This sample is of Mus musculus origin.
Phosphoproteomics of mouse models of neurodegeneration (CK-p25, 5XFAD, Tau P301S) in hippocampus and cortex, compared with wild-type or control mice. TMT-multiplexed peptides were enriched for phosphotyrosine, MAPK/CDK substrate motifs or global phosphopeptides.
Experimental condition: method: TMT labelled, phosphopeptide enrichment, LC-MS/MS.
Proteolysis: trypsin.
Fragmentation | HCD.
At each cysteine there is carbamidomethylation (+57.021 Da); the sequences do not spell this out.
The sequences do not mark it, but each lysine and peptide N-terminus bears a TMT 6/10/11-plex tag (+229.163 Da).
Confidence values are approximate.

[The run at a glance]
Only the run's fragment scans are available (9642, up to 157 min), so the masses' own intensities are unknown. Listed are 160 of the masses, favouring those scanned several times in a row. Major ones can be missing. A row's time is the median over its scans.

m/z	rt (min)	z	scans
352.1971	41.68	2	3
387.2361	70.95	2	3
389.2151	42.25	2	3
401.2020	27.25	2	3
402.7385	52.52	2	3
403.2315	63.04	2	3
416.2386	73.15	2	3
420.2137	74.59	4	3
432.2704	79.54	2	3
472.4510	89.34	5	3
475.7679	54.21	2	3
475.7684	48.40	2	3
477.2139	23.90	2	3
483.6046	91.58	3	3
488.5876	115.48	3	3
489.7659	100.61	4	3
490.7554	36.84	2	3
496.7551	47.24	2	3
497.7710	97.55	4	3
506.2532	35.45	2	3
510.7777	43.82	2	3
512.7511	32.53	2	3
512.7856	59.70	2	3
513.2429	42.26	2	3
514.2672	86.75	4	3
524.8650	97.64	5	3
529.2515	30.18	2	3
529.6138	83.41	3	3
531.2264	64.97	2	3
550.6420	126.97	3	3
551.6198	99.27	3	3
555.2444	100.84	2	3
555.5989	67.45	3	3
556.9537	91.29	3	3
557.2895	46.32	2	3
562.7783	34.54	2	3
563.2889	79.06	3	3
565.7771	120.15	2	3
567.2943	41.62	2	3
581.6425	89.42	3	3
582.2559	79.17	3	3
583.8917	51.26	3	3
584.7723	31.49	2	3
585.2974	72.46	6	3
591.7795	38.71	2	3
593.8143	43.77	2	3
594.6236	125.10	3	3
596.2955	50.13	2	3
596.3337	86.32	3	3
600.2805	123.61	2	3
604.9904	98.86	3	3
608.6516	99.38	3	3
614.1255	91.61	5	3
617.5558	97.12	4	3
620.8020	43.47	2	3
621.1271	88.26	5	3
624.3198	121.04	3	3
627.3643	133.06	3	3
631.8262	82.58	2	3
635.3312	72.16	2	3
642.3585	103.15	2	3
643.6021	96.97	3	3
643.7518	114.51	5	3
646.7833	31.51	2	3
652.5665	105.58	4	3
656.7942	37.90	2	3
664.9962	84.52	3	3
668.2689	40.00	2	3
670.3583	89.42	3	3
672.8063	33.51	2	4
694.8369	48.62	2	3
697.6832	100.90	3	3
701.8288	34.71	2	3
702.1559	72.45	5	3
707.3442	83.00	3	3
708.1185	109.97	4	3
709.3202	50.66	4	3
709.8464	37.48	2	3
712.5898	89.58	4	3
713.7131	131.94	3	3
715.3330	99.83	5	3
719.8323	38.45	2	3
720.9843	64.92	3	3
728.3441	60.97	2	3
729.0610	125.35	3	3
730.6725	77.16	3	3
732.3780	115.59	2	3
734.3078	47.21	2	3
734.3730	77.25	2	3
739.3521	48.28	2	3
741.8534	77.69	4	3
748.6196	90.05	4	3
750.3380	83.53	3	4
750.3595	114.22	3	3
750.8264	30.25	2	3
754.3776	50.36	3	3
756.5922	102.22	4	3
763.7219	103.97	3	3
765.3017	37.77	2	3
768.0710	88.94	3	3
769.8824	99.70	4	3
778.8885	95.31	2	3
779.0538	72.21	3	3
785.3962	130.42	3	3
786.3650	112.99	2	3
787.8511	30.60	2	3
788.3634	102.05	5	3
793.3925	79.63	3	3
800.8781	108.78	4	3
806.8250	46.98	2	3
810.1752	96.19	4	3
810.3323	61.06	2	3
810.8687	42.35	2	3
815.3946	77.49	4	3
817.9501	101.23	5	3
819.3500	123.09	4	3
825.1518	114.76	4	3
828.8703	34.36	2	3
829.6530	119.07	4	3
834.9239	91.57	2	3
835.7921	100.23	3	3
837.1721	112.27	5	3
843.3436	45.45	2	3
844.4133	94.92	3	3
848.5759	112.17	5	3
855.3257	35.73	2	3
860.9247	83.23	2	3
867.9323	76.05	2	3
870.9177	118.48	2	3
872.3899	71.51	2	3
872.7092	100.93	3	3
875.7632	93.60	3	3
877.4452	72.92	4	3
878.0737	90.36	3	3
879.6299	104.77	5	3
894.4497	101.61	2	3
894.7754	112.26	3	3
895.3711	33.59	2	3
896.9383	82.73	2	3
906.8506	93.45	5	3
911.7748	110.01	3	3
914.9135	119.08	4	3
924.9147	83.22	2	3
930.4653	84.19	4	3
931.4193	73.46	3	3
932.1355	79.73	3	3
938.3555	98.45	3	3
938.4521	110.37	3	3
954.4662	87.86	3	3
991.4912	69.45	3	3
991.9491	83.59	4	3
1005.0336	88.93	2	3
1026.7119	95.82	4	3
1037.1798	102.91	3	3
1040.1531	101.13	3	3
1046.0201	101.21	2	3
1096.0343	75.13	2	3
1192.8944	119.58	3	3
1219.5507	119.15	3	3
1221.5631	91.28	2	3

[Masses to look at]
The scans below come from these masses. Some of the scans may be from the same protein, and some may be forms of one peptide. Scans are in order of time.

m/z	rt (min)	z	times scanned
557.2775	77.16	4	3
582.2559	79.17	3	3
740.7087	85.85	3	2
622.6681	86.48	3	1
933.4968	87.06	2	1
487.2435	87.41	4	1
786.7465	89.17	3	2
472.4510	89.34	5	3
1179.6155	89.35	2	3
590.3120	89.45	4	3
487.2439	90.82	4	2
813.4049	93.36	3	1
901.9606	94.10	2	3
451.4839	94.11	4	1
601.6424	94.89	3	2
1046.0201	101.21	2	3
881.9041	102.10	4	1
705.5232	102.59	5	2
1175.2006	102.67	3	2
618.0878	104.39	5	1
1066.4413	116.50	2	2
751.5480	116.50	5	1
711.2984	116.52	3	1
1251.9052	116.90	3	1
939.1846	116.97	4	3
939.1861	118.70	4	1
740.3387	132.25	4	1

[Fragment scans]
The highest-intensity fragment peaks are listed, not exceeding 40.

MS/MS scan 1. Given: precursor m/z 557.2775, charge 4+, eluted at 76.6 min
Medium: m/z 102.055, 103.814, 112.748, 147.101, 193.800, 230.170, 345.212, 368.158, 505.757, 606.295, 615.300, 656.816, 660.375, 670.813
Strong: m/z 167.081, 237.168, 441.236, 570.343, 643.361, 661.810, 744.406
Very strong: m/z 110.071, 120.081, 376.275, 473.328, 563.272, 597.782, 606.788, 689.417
Best match: GNLETHEDSQVFS[Phospho]PK
How sure: 99%
From: Zinc finger CCCH domain-containing protein 13 (Zc3h13, E9Q784)
Identified fragments:
120.081	imm. F
563.272	b8²⁺
110.071	imm. H
689.417	y4-H3PO4
473.328	y2
597.782	b9-H2O²⁺
376.275	y1
606.788	b9²⁺
643.361	b4
661.810	b10-H2O²⁺
744.406	b5
441.236	b6²⁺
237.168	y2²⁺
345.212	y4-H3PO4²⁺
505.757	b7²⁺
230.170	tag ion
670.813	b10²⁺
368.158	int. ETH
102.055	imm. E

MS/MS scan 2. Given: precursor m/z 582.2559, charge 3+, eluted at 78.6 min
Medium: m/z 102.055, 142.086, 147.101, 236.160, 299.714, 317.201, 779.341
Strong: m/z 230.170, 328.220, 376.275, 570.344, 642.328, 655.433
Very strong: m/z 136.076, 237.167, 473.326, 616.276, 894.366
Best match: SDS[Phospho]DYDLS[Phospho]PK
How sure: 95%
From: 3',5'-cyclic-AMP phosphodiesterase 4D (Pde4d, Q01063)
Identified fragments:
136.076	imm. Y
616.276	b4-H3PO4
473.326	y2
894.366	b6-H3PO4
237.167	y2²⁺
230.170	tag ion
376.275	y1
655.433	y4-H3PO4
328.220	y4-H3PO4²⁺
779.341	b5-H3PO4
317.201	b1

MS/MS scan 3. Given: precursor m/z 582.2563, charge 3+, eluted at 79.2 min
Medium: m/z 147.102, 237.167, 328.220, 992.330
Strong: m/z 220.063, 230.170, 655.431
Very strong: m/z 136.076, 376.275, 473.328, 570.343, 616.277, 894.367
The same precursor as scan 2. Shared peaks include that scan's y1, y2 and y2²⁺.
Best match: SDS[Phospho]DYDLS[Phospho]PK
How sure: 50%
Close rivals: S[Phospho]DSDYDLS[Phospho]PK [35%]
From: 3',5'-cyclic-AMP phosphodiesterase 4D (Pde4d, Q01063)
Identified fragments, assuming the first:
136.076	imm. Y
616.277	b4-H3PO4
473.328	y2
376.275	y1
894.367	b6-H3PO4
230.170	tag ion
655.431	y4-H3PO4
328.220	y4-H3PO4²⁺
237.167	y2²⁺
992.330	b6

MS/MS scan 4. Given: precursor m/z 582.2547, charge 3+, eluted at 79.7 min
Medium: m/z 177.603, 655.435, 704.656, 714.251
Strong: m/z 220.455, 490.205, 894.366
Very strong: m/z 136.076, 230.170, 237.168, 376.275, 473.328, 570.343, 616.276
Same precursor as scan 2. Recurring here: that scan's y1, y2 and y2²⁺.
Best match: SDS[Phospho]DYDLS[Phospho]PK
How sure: 55%
Close rivals: S[Phospho]DSDYDLS[Phospho]PK [35%]
From: 3',5'-cyclic-AMP phosphodiesterase 4D (Pde4d, Q01063)
Identified fragments, assuming the first:
616.276	b4-H3PO4
136.076	imm. Y
473.328	y2
237.168	y2²⁺
230.170	tag ion
376.275	y1
894.366	b6-H3PO4
655.435	y4-H3PO4
714.251	b4

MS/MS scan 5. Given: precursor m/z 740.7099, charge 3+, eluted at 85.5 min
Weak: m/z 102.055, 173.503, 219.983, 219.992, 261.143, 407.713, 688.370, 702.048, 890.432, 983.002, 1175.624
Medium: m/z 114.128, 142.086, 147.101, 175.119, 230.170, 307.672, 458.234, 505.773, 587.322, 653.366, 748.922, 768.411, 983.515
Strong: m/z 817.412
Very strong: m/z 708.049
Best match: IEDTEIIS[Phospho]PVAERPGER
How sure: 99%
From: Leukemia inhibitory factor receptor (Lifr, P42703)
Identified fragments:
708.049	parent-H3PO4³⁺
817.412	b5
505.773	y9²⁺
230.170	tag ion
175.119	y1
768.411	y14-H3PO4²⁺
587.322	b3
307.672	y5²⁺
458.234	y4
653.366	y12-H3PO4²⁺
688.370	b4
407.713	y7²⁺
102.055	imm. E

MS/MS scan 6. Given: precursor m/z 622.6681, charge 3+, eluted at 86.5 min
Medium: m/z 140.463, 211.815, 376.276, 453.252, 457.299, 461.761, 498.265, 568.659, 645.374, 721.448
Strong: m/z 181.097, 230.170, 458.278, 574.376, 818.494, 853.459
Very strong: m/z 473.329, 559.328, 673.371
Best match: SLENPT[Phospho]PPFTPK
How sure: 99%
From: Rho guanine nucleotide exchange factor 11 (Arhgef11, Q68FM7)
Identified fragments:
473.329	y2
673.371	b4
559.328	b3
574.376	y3
818.494	y5
458.278	y6²⁺
853.459	b6-H3PO4
230.170	tag ion
376.276	y1
721.448	y4
645.374	a4

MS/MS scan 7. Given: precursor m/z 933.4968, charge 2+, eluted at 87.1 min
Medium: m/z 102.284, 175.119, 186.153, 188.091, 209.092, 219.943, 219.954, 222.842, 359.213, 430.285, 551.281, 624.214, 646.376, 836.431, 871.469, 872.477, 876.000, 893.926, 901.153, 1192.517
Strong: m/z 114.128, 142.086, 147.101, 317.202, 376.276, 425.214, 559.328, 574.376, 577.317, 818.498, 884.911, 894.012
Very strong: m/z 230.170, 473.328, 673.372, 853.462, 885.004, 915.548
The same neutral mass as scan 6, at another charge. Shared peaks include that scan's b3, b4, y1, y2, y3 and y5.
Best match: SLENPT[Phospho]PPFTPK
How sure: 99%
From: Rho guanine nucleotide exchange factor 11 (Arhgef11, Q68FM7)
Identified fragments:
473.328	y2
230.170	tag ion
673.372	b4
853.462	b6-H3PO4
915.548	y6
559.328	b3
317.202	b1
376.276	y1
574.376	y3
818.498	y5
430.285	b2

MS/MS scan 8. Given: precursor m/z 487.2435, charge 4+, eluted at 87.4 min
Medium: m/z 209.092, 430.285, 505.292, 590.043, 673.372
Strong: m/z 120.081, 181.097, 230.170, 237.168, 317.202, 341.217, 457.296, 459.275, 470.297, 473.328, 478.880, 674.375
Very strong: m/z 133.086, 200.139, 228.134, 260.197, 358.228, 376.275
Compared with scan 6, the neutral mass is about 79.96 Da heavier. Shared peaks include scan 6's b4, y1 and y2.
Best match: SLENPT[Phospho]PPFT[Phospho]PK
How sure: 90%
From: Rho guanine nucleotide exchange factor 11 (Arhgef11, Q68FM7)
Identified fragments:
376.275	y1
237.168	y2²⁺
230.170	tag ion
473.328	y2
120.081	imm. F
317.202	b1
673.372	b4
430.285	b2

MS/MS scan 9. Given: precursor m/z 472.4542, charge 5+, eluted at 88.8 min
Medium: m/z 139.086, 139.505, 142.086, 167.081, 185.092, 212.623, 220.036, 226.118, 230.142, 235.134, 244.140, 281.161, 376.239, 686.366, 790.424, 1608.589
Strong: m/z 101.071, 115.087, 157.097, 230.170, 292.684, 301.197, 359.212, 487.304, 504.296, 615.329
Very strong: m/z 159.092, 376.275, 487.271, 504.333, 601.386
Best match: EQQAWVIS[Phospho]PPQPSPQK
How sure: 55%
Close rivals: EQQAWVISPPQPS[Phospho]PQK [35%]
From: Calmodulin-regulated spectrin-associated protein 2 (Camsap2, Q8C1B1)
Identified fragments, assuming the first:
601.386	y3
376.275	y1
159.092	imm. W
487.271	b2
504.333	y2
615.329	b3
301.197	y3²⁺
101.071	imm. Q
230.170	tag ion
157.097	int. PS-CO
359.212	b1
292.684	y3-NH3²⁺
487.304	y2-NH3
686.366	b4
167.081	int. PS-H2O
226.118	int. PQ
185.092	int. PS

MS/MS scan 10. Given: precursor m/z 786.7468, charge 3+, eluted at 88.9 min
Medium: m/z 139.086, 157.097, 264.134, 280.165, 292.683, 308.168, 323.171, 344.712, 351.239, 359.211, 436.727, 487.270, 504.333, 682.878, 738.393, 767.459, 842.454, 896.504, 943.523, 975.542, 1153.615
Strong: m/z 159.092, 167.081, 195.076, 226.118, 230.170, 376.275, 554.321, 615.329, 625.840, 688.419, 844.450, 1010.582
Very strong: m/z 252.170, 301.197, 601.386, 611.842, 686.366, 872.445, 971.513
Best match: EQQAWVIS[Phospho]PPQPSPQK
How sure: 99%
From: Calmodulin-regulated spectrin-associated protein 2 (Camsap2, Q8C1B1)
Identified fragments:
601.386	y3
872.445	b5
686.366	b4
971.513	b6
301.197	y3²⁺
159.092	imm. W
1010.582	y7
554.321	y8²⁺
615.329	b3
376.275	y1
844.450	a5
688.419	y4
230.170	tag ion
226.118	int. PQ
896.504	y6-NH3
943.523	a6
504.333	y2
359.211	b1
344.712	y4²⁺
1153.615	b8-H3PO4
487.270	b2
292.683	y3-NH3²⁺
767.459	y5-H2O
323.171	int. PPQ

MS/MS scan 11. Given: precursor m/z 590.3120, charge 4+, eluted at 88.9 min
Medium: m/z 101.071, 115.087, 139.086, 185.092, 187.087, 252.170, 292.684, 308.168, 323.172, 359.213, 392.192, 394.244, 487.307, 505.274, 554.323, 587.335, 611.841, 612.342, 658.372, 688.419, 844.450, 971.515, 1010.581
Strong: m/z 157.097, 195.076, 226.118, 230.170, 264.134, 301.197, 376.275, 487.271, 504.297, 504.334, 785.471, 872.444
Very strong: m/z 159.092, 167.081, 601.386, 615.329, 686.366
The same neutral mass as scan 10, at another charge and at about the same time. Recurring here: scan 10's b6, y1, y2, y3, y3²⁺, y4, y7 and y8²⁺.
Best match: EQQAWVIS[Phospho]PPQPSPQK
How sure: 99%
From: Calmodulin-regulated spectrin-associated protein 2 (Camsap2, Q8C1B1)
Identified fragments:
159.092	imm. W
601.386	y3
686.366	b4
167.081	int. PS-H2O
615.329	b3
785.471	y5
301.197	y3²⁺
376.275	y1
872.444	b5
487.271	b2
504.334	y2
157.097	int. PS-CO
230.170	tag ion
226.118	int. PQ
971.515	b6
101.071	imm. Q
554.323	y8²⁺
688.419	y4
658.372	a4
844.450	a5
323.172	int. PPQ
587.335	a3
359.213	b1
185.092	int. PS
1010.581	y7
487.307	y2-NH3
292.684	y3-NH3²⁺

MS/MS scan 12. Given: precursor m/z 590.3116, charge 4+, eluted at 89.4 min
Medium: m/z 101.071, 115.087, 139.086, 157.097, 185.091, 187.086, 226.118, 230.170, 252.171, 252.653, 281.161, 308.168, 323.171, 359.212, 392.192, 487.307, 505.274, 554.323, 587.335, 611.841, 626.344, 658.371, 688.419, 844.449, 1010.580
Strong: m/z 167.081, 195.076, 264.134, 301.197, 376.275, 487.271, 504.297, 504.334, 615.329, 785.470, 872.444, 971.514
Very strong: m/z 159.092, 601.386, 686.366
Same neutral mass as scan 10, in a different charge state. The peaks in common include that scan's b6, y1, y2, y3, y3²⁺, y4, y7 and y8²⁺.
Best match: EQQAWVIS[Phospho]PPQPSPQK
How sure: 99%
From: Calmodulin-regulated spectrin-associated protein 2 (Camsap2, Q8C1B1)
Identified fragments:
159.092	imm. W
601.386	y3
686.366	b4
615.329	b3
785.470	y5
301.197	y3²⁺
167.081	int. PS-H2O
872.444	b5
376.275	y1
487.271	b2
504.334	y2
971.514	b6
230.170	tag ion
157.097	int. PS-CO
226.118	int. PQ
101.071	imm. Q
658.371	a4
688.419	y4
587.335	a3
359.212	b1
323.171	int. PPQ
1010.580	y7
554.323	y8²⁺
185.091	int. PS
844.449	a5
487.307	y2-NH3

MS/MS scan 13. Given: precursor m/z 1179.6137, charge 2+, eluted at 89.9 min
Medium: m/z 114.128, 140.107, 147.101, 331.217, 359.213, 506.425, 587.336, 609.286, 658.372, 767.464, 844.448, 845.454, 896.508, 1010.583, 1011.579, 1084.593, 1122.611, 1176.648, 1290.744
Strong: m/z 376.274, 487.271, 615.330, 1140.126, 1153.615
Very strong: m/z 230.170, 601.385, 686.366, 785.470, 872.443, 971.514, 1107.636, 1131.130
Same neutral mass as scan 12, in a different charge state and at about the same time. Recurring here: that scan's b3, b4, b5, b6, y1, y3, y5 and y7.
Best match: EQQAWVIS[Phospho]PPQPSPQK
How sure: 99%
From: Calmodulin-regulated spectrin-associated protein 2 (Camsap2, Q8C1B1)
Identified fragments:
785.470	y5
601.385	y3
872.443	b5
1107.636	y8
686.366	b4
230.170	tag ion
971.514	b6
615.330	b3
1153.615	b8-H3PO4
376.274	y1
487.271	b2
359.213	b1
1011.579	y7 13C
1010.583	y7
1084.593	b7
658.372	a4
1176.648	y9-H3PO4
844.448	a5
767.464	y5-H2O
587.336	a3
896.508	y6-NH3
331.217	a1

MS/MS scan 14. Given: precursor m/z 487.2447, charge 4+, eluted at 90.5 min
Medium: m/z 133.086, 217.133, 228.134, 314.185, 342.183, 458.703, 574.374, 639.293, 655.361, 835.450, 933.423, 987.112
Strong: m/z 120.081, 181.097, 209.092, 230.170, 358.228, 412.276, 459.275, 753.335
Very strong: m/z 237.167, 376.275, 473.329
The same precursor as scan 8, but 3 min later. A modification may sit on another residue here, which would move the fragments between the two sites. Shared peaks include scan 8's y1, y2 and y2²⁺.
Best match: S[Phospho]LENPT[Phospho]PPFTPK
How sure: 98%
From: Rho guanine nucleotide exchange factor 11 (Arhgef11, Q68FM7)
Identified fragments:
473.329	y2
237.167	y2²⁺
376.275	y1
120.081	imm. F
230.170	tag ion
412.276	b2-H3PO4
753.335	b4
655.361	b4-H3PO4
933.423	b6-H3PO4
639.293	b3
574.374	y3
342.183	int. PPF

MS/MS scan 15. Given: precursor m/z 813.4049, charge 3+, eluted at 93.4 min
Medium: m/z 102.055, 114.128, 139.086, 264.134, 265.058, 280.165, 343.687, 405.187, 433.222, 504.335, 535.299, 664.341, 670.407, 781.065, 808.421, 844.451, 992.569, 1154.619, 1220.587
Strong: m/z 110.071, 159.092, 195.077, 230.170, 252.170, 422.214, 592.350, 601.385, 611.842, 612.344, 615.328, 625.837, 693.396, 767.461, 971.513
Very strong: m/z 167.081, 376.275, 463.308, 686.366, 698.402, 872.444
Relative to scan 11, this peptide measures about 79.97 Da heavier. Shared peaks include scan 11's b3, b4, b5, b6, y1, y2 and y3.
Best match: EQQAWVIS[Phospho]PPQPS[Phospho]PQK
How sure: 99%
From: Calmodulin-regulated spectrin-associated protein 2 (Camsap2, Q8C1B1)
Identified fragments:
376.275	y1
686.366	b4
872.444	b5
767.461	y5-H3PO4
971.513	b6
601.385	y3
159.092	imm. W
230.170	tag ion
615.328	b3
670.407	y4-H3PO4
433.222	y5²⁺
504.335	y2
992.569	y7-H3PO4
844.451	a5
102.055	imm. E

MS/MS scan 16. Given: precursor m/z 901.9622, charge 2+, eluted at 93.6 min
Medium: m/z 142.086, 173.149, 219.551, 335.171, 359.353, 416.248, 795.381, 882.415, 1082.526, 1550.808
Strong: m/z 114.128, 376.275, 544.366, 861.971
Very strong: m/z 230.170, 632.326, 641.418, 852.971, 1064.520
Best match: WTDYSLS[Phospho]PPAK
How sure: 98%
From: Rho guanine nucleotide exchange factor 11 (Arhgef11, Q68FM7)
Identified fragments:
852.971	parent-H3PO4²⁺
641.418	y4
230.170	tag ion
1064.520	b7-H3PO4
632.326	b3
376.275	y1
544.366	y3
795.381	b4
416.248	b1
882.415	b5

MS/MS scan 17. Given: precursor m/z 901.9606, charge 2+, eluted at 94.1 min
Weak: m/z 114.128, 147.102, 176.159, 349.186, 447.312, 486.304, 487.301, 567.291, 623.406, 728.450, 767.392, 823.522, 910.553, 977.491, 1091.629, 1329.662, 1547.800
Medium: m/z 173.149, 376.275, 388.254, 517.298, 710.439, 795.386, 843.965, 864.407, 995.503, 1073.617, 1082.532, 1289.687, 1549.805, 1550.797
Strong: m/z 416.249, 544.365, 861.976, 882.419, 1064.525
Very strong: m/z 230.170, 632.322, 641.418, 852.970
Same precursor as scan 16. Shared peaks include scan 16's b1, b3, b4, b5, y1, y3 and y4.
Best match: WTDYSLS[Phospho]PPAK
How sure: 99%
From: Rho guanine nucleotide exchange factor 11 (Arhgef11, Q68FM7)
Identified fragments:
641.418	y4
852.970	parent-H3PO4²⁺
230.170	tag ion
632.322	b3
1064.525	b7-H3PO4
544.365	y3
416.249	b1
882.419	b5
376.275	y1
795.386	b4
1073.617	y8-H3PO4
388.254	a1
517.298	b2
710.439	y5-H3PO4
864.407	b5-H2O
1289.687	y10-H3PO4
995.503	b6
823.522	y6-H3PO4
767.392	a4
1329.662	b10-H3PO4
447.312	y2
623.406	y4-H2O
910.553	y7-H3PO4
977.491	b6-H2O

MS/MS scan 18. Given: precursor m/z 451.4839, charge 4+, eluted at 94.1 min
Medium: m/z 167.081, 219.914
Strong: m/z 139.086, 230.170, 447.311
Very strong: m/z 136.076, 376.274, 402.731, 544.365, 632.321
Best match: WTDYSLS[Phospho]PPAK
How sure: 40%
Close rivals: WTDYS[Phospho]LSPPAK [25%]; WTDY[Phospho]SLSPPAK [20%]
From: Rho guanine nucleotide exchange factor 11 (Arhgef11, Q68FM7)
Identified fragments, assuming the first:
136.076	imm. Y
544.365	y3
632.321	b3
376.274	y1
447.311	y2
230.170	tag ion

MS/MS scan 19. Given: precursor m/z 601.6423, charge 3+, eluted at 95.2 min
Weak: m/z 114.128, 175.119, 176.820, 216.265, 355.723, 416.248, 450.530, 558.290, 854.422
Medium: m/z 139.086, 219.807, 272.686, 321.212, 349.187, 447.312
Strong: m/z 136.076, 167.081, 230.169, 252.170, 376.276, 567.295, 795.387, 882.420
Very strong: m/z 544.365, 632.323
Same neutral mass as scan 17, in a different charge state. Recurring here: that scan's b1, b3, b4, b5, y1, y2 and y3.
Best match: WTDYSLS[Phospho]PPAK
How sure: 99%
From: Rho guanine nucleotide exchange factor 11 (Arhgef11, Q68FM7)
Identified fragments:
544.365	y3
632.323	b3
795.387	b4
882.420	b5
376.276	y1
136.076	imm. Y
230.169	tag ion
447.312	y2
321.212	y4²⁺
272.686	y3²⁺
854.422	a5
416.248	b1
355.723	y5-H3PO4²⁺

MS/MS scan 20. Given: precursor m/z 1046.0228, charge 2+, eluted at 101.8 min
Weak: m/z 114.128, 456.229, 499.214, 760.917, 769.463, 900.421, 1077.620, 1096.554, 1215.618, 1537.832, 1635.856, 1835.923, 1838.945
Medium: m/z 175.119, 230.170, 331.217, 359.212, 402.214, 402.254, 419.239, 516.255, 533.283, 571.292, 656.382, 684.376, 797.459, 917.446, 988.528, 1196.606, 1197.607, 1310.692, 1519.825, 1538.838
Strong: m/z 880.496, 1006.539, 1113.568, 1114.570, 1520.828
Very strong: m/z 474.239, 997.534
Best match: EDPLLT[Phospho]PVPASENPFR
How sure: 99%
From: Guanine nucleotide-binding protein G(I)/G(S)/G(O) subunit gamma-2 (Gng2, P63213)
Identified fragments:
474.239	b2
1114.570	y10 13C
1113.568	y10
880.496	b6-H3PO4
230.170	tag ion
359.212	b1
917.446	y8
684.376	b4
533.283	y4
331.217	a1
797.459	b5
1519.825	y14-H3PO4
175.119	y1
419.239	y3
656.382	a4
571.292	b3
402.214	y3-NH3
1196.606	y11-H3PO4
516.255	y4-NH3
456.229	b2-H2O
499.214	int. PASEN
769.463	a5
900.421	y8-NH3

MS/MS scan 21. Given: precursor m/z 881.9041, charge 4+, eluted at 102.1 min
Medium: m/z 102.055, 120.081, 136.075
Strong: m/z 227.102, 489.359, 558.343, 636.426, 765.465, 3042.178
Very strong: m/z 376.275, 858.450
Best match: NLTANDPS[Phospho]QDYVASDCEEDPEVEFLK at M+1
How sure: 25%
Close rivals: NLTANDPSQDYVAS[Phospho]DCEEDPEVEFLK at M+1 [20%]; NLTANDPSQDY[Phospho]VASDCEEDPEVEFLK at M+1 [15%]; something unlisted [40%]
From: Corepressor interacting with RBPJ 1 (Cir1, Q9DA19), if the peptide is right
Identified fragments, assuming the first:
858.450	b6
376.275	y1
765.465	y4
489.359	y2
636.426	y3
227.102	int. PE
558.343	b3
120.081	imm. F
136.075	imm. Y
102.055	imm. E

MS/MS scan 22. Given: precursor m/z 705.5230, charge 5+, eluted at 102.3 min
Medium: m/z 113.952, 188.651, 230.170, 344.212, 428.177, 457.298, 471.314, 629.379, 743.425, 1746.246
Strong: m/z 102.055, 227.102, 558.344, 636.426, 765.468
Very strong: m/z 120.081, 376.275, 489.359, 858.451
Best match: NLTANDPS[Phospho]QDYVASDCEEDPEVEFLK
How sure: 50%
Close rivals: NLTANDPSQDYVAS[Phospho]DCEEDPEVEFLK [35%]; NLTANDPSQDY[Phospho]VASDCEEDPEVEFLK [5%]
From: Corepressor interacting with RBPJ 1 (Cir1, Q9DA19)
Identified fragments, assuming the first:
376.275	y1
489.359	y2
120.081	imm. F
858.451	b6
636.426	y3
227.102	int. PE
558.344	b3
765.468	y4
102.055	imm. E
457.298	b2
344.212	b1
743.425	b5
230.170	tag ion
629.379	b4

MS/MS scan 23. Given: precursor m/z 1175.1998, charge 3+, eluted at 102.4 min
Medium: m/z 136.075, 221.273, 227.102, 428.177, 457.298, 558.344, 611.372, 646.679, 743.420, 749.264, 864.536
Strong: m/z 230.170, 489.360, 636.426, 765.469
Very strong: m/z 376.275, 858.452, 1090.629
Best match: NLTANDPS[Phospho]QDYVASDCEEDPEVEFLK
How sure: 50%
Close rivals: NLTANDPSQDYVAS[Phospho]DCEEDPEVEFLK [30%]; NLTANDPSQDY[Phospho]VASDCEEDPEVEFLK [10%]
From: Corepressor interacting with RBPJ 1 (Cir1, Q9DA19)
Identified fragments, assuming the first:
858.452	b6
1090.629	y7
376.275	y1
489.360	y2
765.469	y4
230.170	tag ion
636.426	y3
457.298	b2
864.536	y5
743.420	b5
558.344	b3
611.372	b4-H2O
136.075	imm. Y
227.102	int. PE

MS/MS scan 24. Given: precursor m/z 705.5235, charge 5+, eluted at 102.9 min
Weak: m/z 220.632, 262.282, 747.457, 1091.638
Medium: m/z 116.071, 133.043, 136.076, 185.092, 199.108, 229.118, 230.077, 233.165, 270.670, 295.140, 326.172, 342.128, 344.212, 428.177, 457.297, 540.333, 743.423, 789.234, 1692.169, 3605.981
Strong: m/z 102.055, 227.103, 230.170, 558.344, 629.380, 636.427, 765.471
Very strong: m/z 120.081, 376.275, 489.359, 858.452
Best match: NLTANDPS[Phospho]QDYVASDCEEDPEVEFLK
How sure: 55%
Close rivals: NLTANDPSQDYVAS[Phospho]DCEEDPEVEFLK [30%]; NLTANDPSQDY[Phospho]VASDCEEDPEVEFLK [5%]
From: Corepressor interacting with RBPJ 1 (Cir1, Q9DA19)
Identified fragments, assuming the first:
376.275	y1
489.359	y2
120.081	imm. F
858.452	b6
227.103	int. PE
636.427	y3
558.344	b3
765.471	y4
629.380	b4
230.170	tag ion
102.055	imm. E
457.297	b2
199.108	int. PE-CO
344.212	b1
136.076	imm. Y
229.118	int. EV
743.423	b5
342.128	int. EDP
133.043	imm. C(cam)
230.077	int. ND
326.172	int. PEV
540.333	b3-H2O
747.457	y4-H2O

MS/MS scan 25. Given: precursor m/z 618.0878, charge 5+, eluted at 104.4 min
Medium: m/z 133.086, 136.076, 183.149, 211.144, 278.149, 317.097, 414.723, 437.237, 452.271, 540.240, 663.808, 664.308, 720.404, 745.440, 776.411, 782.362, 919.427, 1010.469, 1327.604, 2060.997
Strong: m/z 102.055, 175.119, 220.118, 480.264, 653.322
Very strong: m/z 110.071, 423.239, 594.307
Best match: SYNVT[Phospho]PPPIEESHPYFHEIYSDR
How sure: 90%
From: Bisphosphoglycerate mutase (Bpgm, P15327)
Identified fragments:
110.071	imm. H
594.307	b3
480.264	b2
102.055	imm. E
175.119	y1
653.322	y5
136.076	imm. Y
183.149	int. PI-CO
437.237	int. PPIE
782.362	y6
919.427	y7
540.240	y4
776.411	b5-H3PO4
664.308	y10²⁺ 13C
211.144	int. PI
452.271	a2
663.808	y10²⁺

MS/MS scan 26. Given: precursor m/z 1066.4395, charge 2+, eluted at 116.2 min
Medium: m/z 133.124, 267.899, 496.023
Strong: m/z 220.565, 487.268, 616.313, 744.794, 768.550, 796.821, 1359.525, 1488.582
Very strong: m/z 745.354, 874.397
Best match: QEEEEWT[Phospho]DDDLVDSL
How sure: 85%
Close rivals: QEEEEWTDDDLVDS[Phospho]L [5%]
From: Cyclin-H (Ccnh, Q61458)
Identified fragments, assuming the first:
874.397	b5
745.354	b4
1488.582	b10-H3PO4
487.268	b2
616.313	b3

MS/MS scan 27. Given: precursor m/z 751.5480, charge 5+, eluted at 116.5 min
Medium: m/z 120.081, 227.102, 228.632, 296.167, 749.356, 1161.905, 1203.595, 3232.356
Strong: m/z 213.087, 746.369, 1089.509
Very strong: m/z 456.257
Best match: LQCDVEDIITPEPETS[Phospho]PPFPDLSS[Phospho]QLPPSR
How sure: 10%
Close rivals: LQCDVEDIIT[Phospho]PEPETS[Phospho]PPFPDLSSQLPPSR [10%]; LQCDVEDIITPEPETS[Phospho]PPFPDLS[Phospho]SQLPPSR [10%]; LQCDVEDIIT[Phospho]PEPETSPPFPDLSS[Phospho]QLPPSR [10%]; something unlisted [60%]
From: Syntaxin-binding protein 5-like (Stxbp5l, Q5DQR4), if the peptide is right
Identified fragments, assuming the first:
456.257	y4
746.369	b4
213.087	int. PD
1089.509	b7
228.632	y4²⁺
227.102	int. PE
120.081	imm. F

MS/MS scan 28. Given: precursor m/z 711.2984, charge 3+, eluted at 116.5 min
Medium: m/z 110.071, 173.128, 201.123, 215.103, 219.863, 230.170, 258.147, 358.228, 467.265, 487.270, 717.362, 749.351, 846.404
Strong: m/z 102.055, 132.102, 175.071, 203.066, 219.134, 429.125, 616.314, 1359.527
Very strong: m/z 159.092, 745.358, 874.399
Same neutral mass as scan 26, in a different charge state and at about the same time. Shared peaks include that scan's b2, b3, b4 and b5.
Best match: QEEEEWT[Phospho]DDDLVDSL
How sure: 95%
From: Cyclin-H (Ccnh, Q61458)
Identified fragments:
874.399	b5
745.358	b4
159.092	imm. W
132.102	y1
219.134	y2
102.055	imm. E
616.314	b3
175.071	int. DS-CO
203.066	int. DS
846.404	a5
230.170	tag ion
358.228	b1
717.362	a4
487.270	b2
215.103	int. VD
201.123	y2-H2O

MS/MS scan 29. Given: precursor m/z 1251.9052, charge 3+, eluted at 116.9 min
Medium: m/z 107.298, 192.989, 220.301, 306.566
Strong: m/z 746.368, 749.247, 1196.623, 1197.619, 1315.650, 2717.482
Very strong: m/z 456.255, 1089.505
Best match: LQCDVEDIIT[Phospho]PEPETS[Phospho]PPFPDLSSQLPPSR
How sure: 40%
Close rivals: LQCDVEDIITPEPET[Phospho]S[Phospho]PPFPDLSSQLPPSR [10%]; LQCDVEDIIT[Phospho]PEPET[Phospho]SPPFPDLSSQLPPSR [5%]; something unlisted [45%]
From: Syntaxin-binding protein 5-like (Stxbp5l, Q5DQR4), if the peptide is right
Identified fragments, assuming the first:
456.255	y4
1089.505	b7
1197.619	y11 13C
1196.623	y11
746.368	b4

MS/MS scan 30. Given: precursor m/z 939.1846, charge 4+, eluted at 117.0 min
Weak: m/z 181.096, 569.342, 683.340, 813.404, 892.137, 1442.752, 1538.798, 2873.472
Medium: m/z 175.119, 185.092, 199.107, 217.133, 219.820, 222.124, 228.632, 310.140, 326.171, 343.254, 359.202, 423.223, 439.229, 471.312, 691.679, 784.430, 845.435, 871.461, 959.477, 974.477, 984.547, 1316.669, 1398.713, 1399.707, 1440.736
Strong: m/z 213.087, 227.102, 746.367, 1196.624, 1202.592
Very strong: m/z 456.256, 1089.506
Best match: LQCDVEDIIT[Phospho]PEPETS[Phospho]PPFPDLSSQLPPSR
How sure: 70%
Close rivals: LQCDVEDIITPEPET[Phospho]S[Phospho]PPFPDLSSQLPPSR [15%]; LQCDVEDIIT[Phospho]PEPET[Phospho]SPPFPDLSSQLPPSR [10%]
From: Syntaxin-binding protein 5-like (Stxbp5l, Q5DQR4)
Identified fragments, assuming the first:
456.256	y4
1089.506	b7
1196.624	y11
746.367	b4
1202.592	b8
213.087	int. PD
227.102	int. PE
845.435	b5
871.461	y8
439.229	y4-NH3
359.202	y3
343.254	b1
984.547	y9
175.119	y1
326.171	int. PDL
199.107	int. PE-CO
974.477	b6
471.312	b2
784.430	y7
228.632	y4²⁺
1398.713	b10-H3PO4
1440.736	y13
185.092	int. PS
569.342	y5

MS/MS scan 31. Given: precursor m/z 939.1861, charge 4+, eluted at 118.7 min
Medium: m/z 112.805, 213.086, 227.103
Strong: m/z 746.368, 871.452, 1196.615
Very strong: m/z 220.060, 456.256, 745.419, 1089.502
Best match: LQCDVEDIIT[Phospho]PEPETS[Phospho]PPFPDLSSQLPPSR
How sure: 45%
Close rivals: LQCDVEDIITPEPET[Phospho]S[Phospho]PPFPDLSSQLPPSR [10%]; LQCDVEDIIT[Phospho]PEPET[Phospho]SPPFPDLSSQLPPSR [5%]; something unlisted [40%]
From: Syntaxin-binding protein 5-like (Stxbp5l, Q5DQR4), if the peptide is right
Identified fragments, assuming the first:
456.256	y4
1089.502	b7
746.368	b4
1196.615	y11
871.452	y8
213.086	int. PD
227.103	int. PE

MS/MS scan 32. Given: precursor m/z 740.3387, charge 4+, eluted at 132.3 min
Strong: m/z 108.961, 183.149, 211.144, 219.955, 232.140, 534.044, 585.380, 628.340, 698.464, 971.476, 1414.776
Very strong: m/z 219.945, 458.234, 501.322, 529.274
Best match: TGLCS[Phospho]PEDNSLT[Phospho]PLLDEVVAPEGR
How sure: 60%
Close rivals: TGLCS[Phospho]PEDNS[Phospho]LTPLLDEVVAPEGR [25%]; something unlisted [15%]
From: Protein FAM171A2 (Fam171a2, A2A699)
Identified fragments, assuming the first:
458.234	y4
501.322	b3
529.274	y5
971.476	y9
183.149	int. PL-CO
628.340	y6
232.140	y2
211.144	int. PL

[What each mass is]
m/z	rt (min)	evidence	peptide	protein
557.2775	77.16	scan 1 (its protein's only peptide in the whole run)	GNLETHEDSQVFS[Phospho]PK	Zc3h13 (rests on one peptide)
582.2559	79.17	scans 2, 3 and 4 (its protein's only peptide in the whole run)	SDS[Phospho]DYDLS[Phospho]PK	Pde4d (rests on one peptide)
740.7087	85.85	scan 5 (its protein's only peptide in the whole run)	IEDTEIIS[Phospho]PVAERPGER	Lifr (rests on one peptide)
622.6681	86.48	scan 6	SLENPT[Phospho]PPFTPK	Arhgef11
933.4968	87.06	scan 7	SLENPT[Phospho]PPFTPK	Arhgef11
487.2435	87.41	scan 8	SLENPT[Phospho]PPFT[Phospho]PK	Arhgef11
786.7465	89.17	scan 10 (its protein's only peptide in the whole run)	EQQAWVIS[Phospho]PPQPSPQK	Camsap2 (rests on one peptide)
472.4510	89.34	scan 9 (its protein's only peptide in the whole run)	EQQAWVIS[Phospho]PPQPSPQK (site uncertain)	Camsap2 (rests on one peptide)
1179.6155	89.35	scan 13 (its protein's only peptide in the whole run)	EQQAWVIS[Phospho]PPQPSPQK	Camsap2 (rests on one peptide)
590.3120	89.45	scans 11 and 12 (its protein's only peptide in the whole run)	EQQAWVIS[Phospho]PPQPSPQK	Camsap2 (rests on one peptide)
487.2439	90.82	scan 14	S[Phospho]LENPT[Phospho]PPFTPK	Arhgef11
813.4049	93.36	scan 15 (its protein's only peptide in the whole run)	EQQAWVIS[Phospho]PPQPS[Phospho]PQK	Camsap2 (rests on one peptide)
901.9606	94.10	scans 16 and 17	WTDYSLS[Phospho]PPAK	Arhgef11
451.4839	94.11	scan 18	WTDYSLS[Phospho]PPAK (site uncertain)	Arhgef11
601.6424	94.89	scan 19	WTDYSLS[Phospho]PPAK	Arhgef11
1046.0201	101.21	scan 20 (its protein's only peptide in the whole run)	EDPLLT[Phospho]PVPASENPFR	Gng2 (rests on one peptide)
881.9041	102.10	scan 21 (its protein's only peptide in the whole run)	NLTANDPS[Phospho]QDYVASDCEEDPEVEFLK at M+1 (only a guess)	Cir1, if the peptide is right (rests on one peptide)
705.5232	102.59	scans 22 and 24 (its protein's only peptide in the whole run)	NLTANDPS[Phospho]QDYVASDCEEDPEVEFLK (site uncertain)	Cir1 (rests on one peptide)
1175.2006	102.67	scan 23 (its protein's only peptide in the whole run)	NLTANDPS[Phospho]QDYVASDCEEDPEVEFLK (site uncertain)	Cir1 (rests on one peptide)
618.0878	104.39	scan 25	SYNVT[Phospho]PPPIEESHPYFHEIYSDR	Bpgm
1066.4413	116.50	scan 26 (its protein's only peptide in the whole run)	QEEEEWT[Phospho]DDDLVDSL (site uncertain)	Ccnh (rests on one peptide)
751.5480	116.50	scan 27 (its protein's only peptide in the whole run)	LQCDVEDIITPEPETS[Phospho]PPFPDLSS[Phospho]QLPPSR (only a guess)	Stxbp5l, if the peptide is right (rests on one peptide)
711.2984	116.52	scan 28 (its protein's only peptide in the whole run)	QEEEEWT[Phospho]DDDLVDSL	Ccnh (rests on one peptide)
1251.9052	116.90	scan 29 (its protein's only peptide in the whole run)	LQCDVEDIIT[Phospho]PEPETS[Phospho]PPFPDLSSQLPPSR (only a guess)	Stxbp5l, if the peptide is right (rests on one peptide)
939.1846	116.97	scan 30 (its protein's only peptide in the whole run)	LQCDVEDIIT[Phospho]PEPETS[Phospho]PPFPDLSSQLPPSR (site uncertain)	Stxbp5l (rests on one peptide)
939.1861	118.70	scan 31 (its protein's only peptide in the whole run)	LQCDVEDIIT[Phospho]PEPETS[Phospho]PPFPDLSSQLPPSR (only a guess)	Stxbp5l, if the peptide is right (rests on one peptide)
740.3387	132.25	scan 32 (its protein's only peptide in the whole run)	TGLCS[Phospho]PEDNSLT[Phospho]PLLDEVVAPEGR (site uncertain)	Fam171a2 (rests on one peptide)

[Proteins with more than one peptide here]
- Scans 6, 7, 8, 14, 16, 17, 18 and 19: 2 peptides of Rho guanine nucleotide exchange factor 11 (Arhgef11, Q68FM7). These scans cover residues 693-704 and 1504-1514 of its 1552 residues.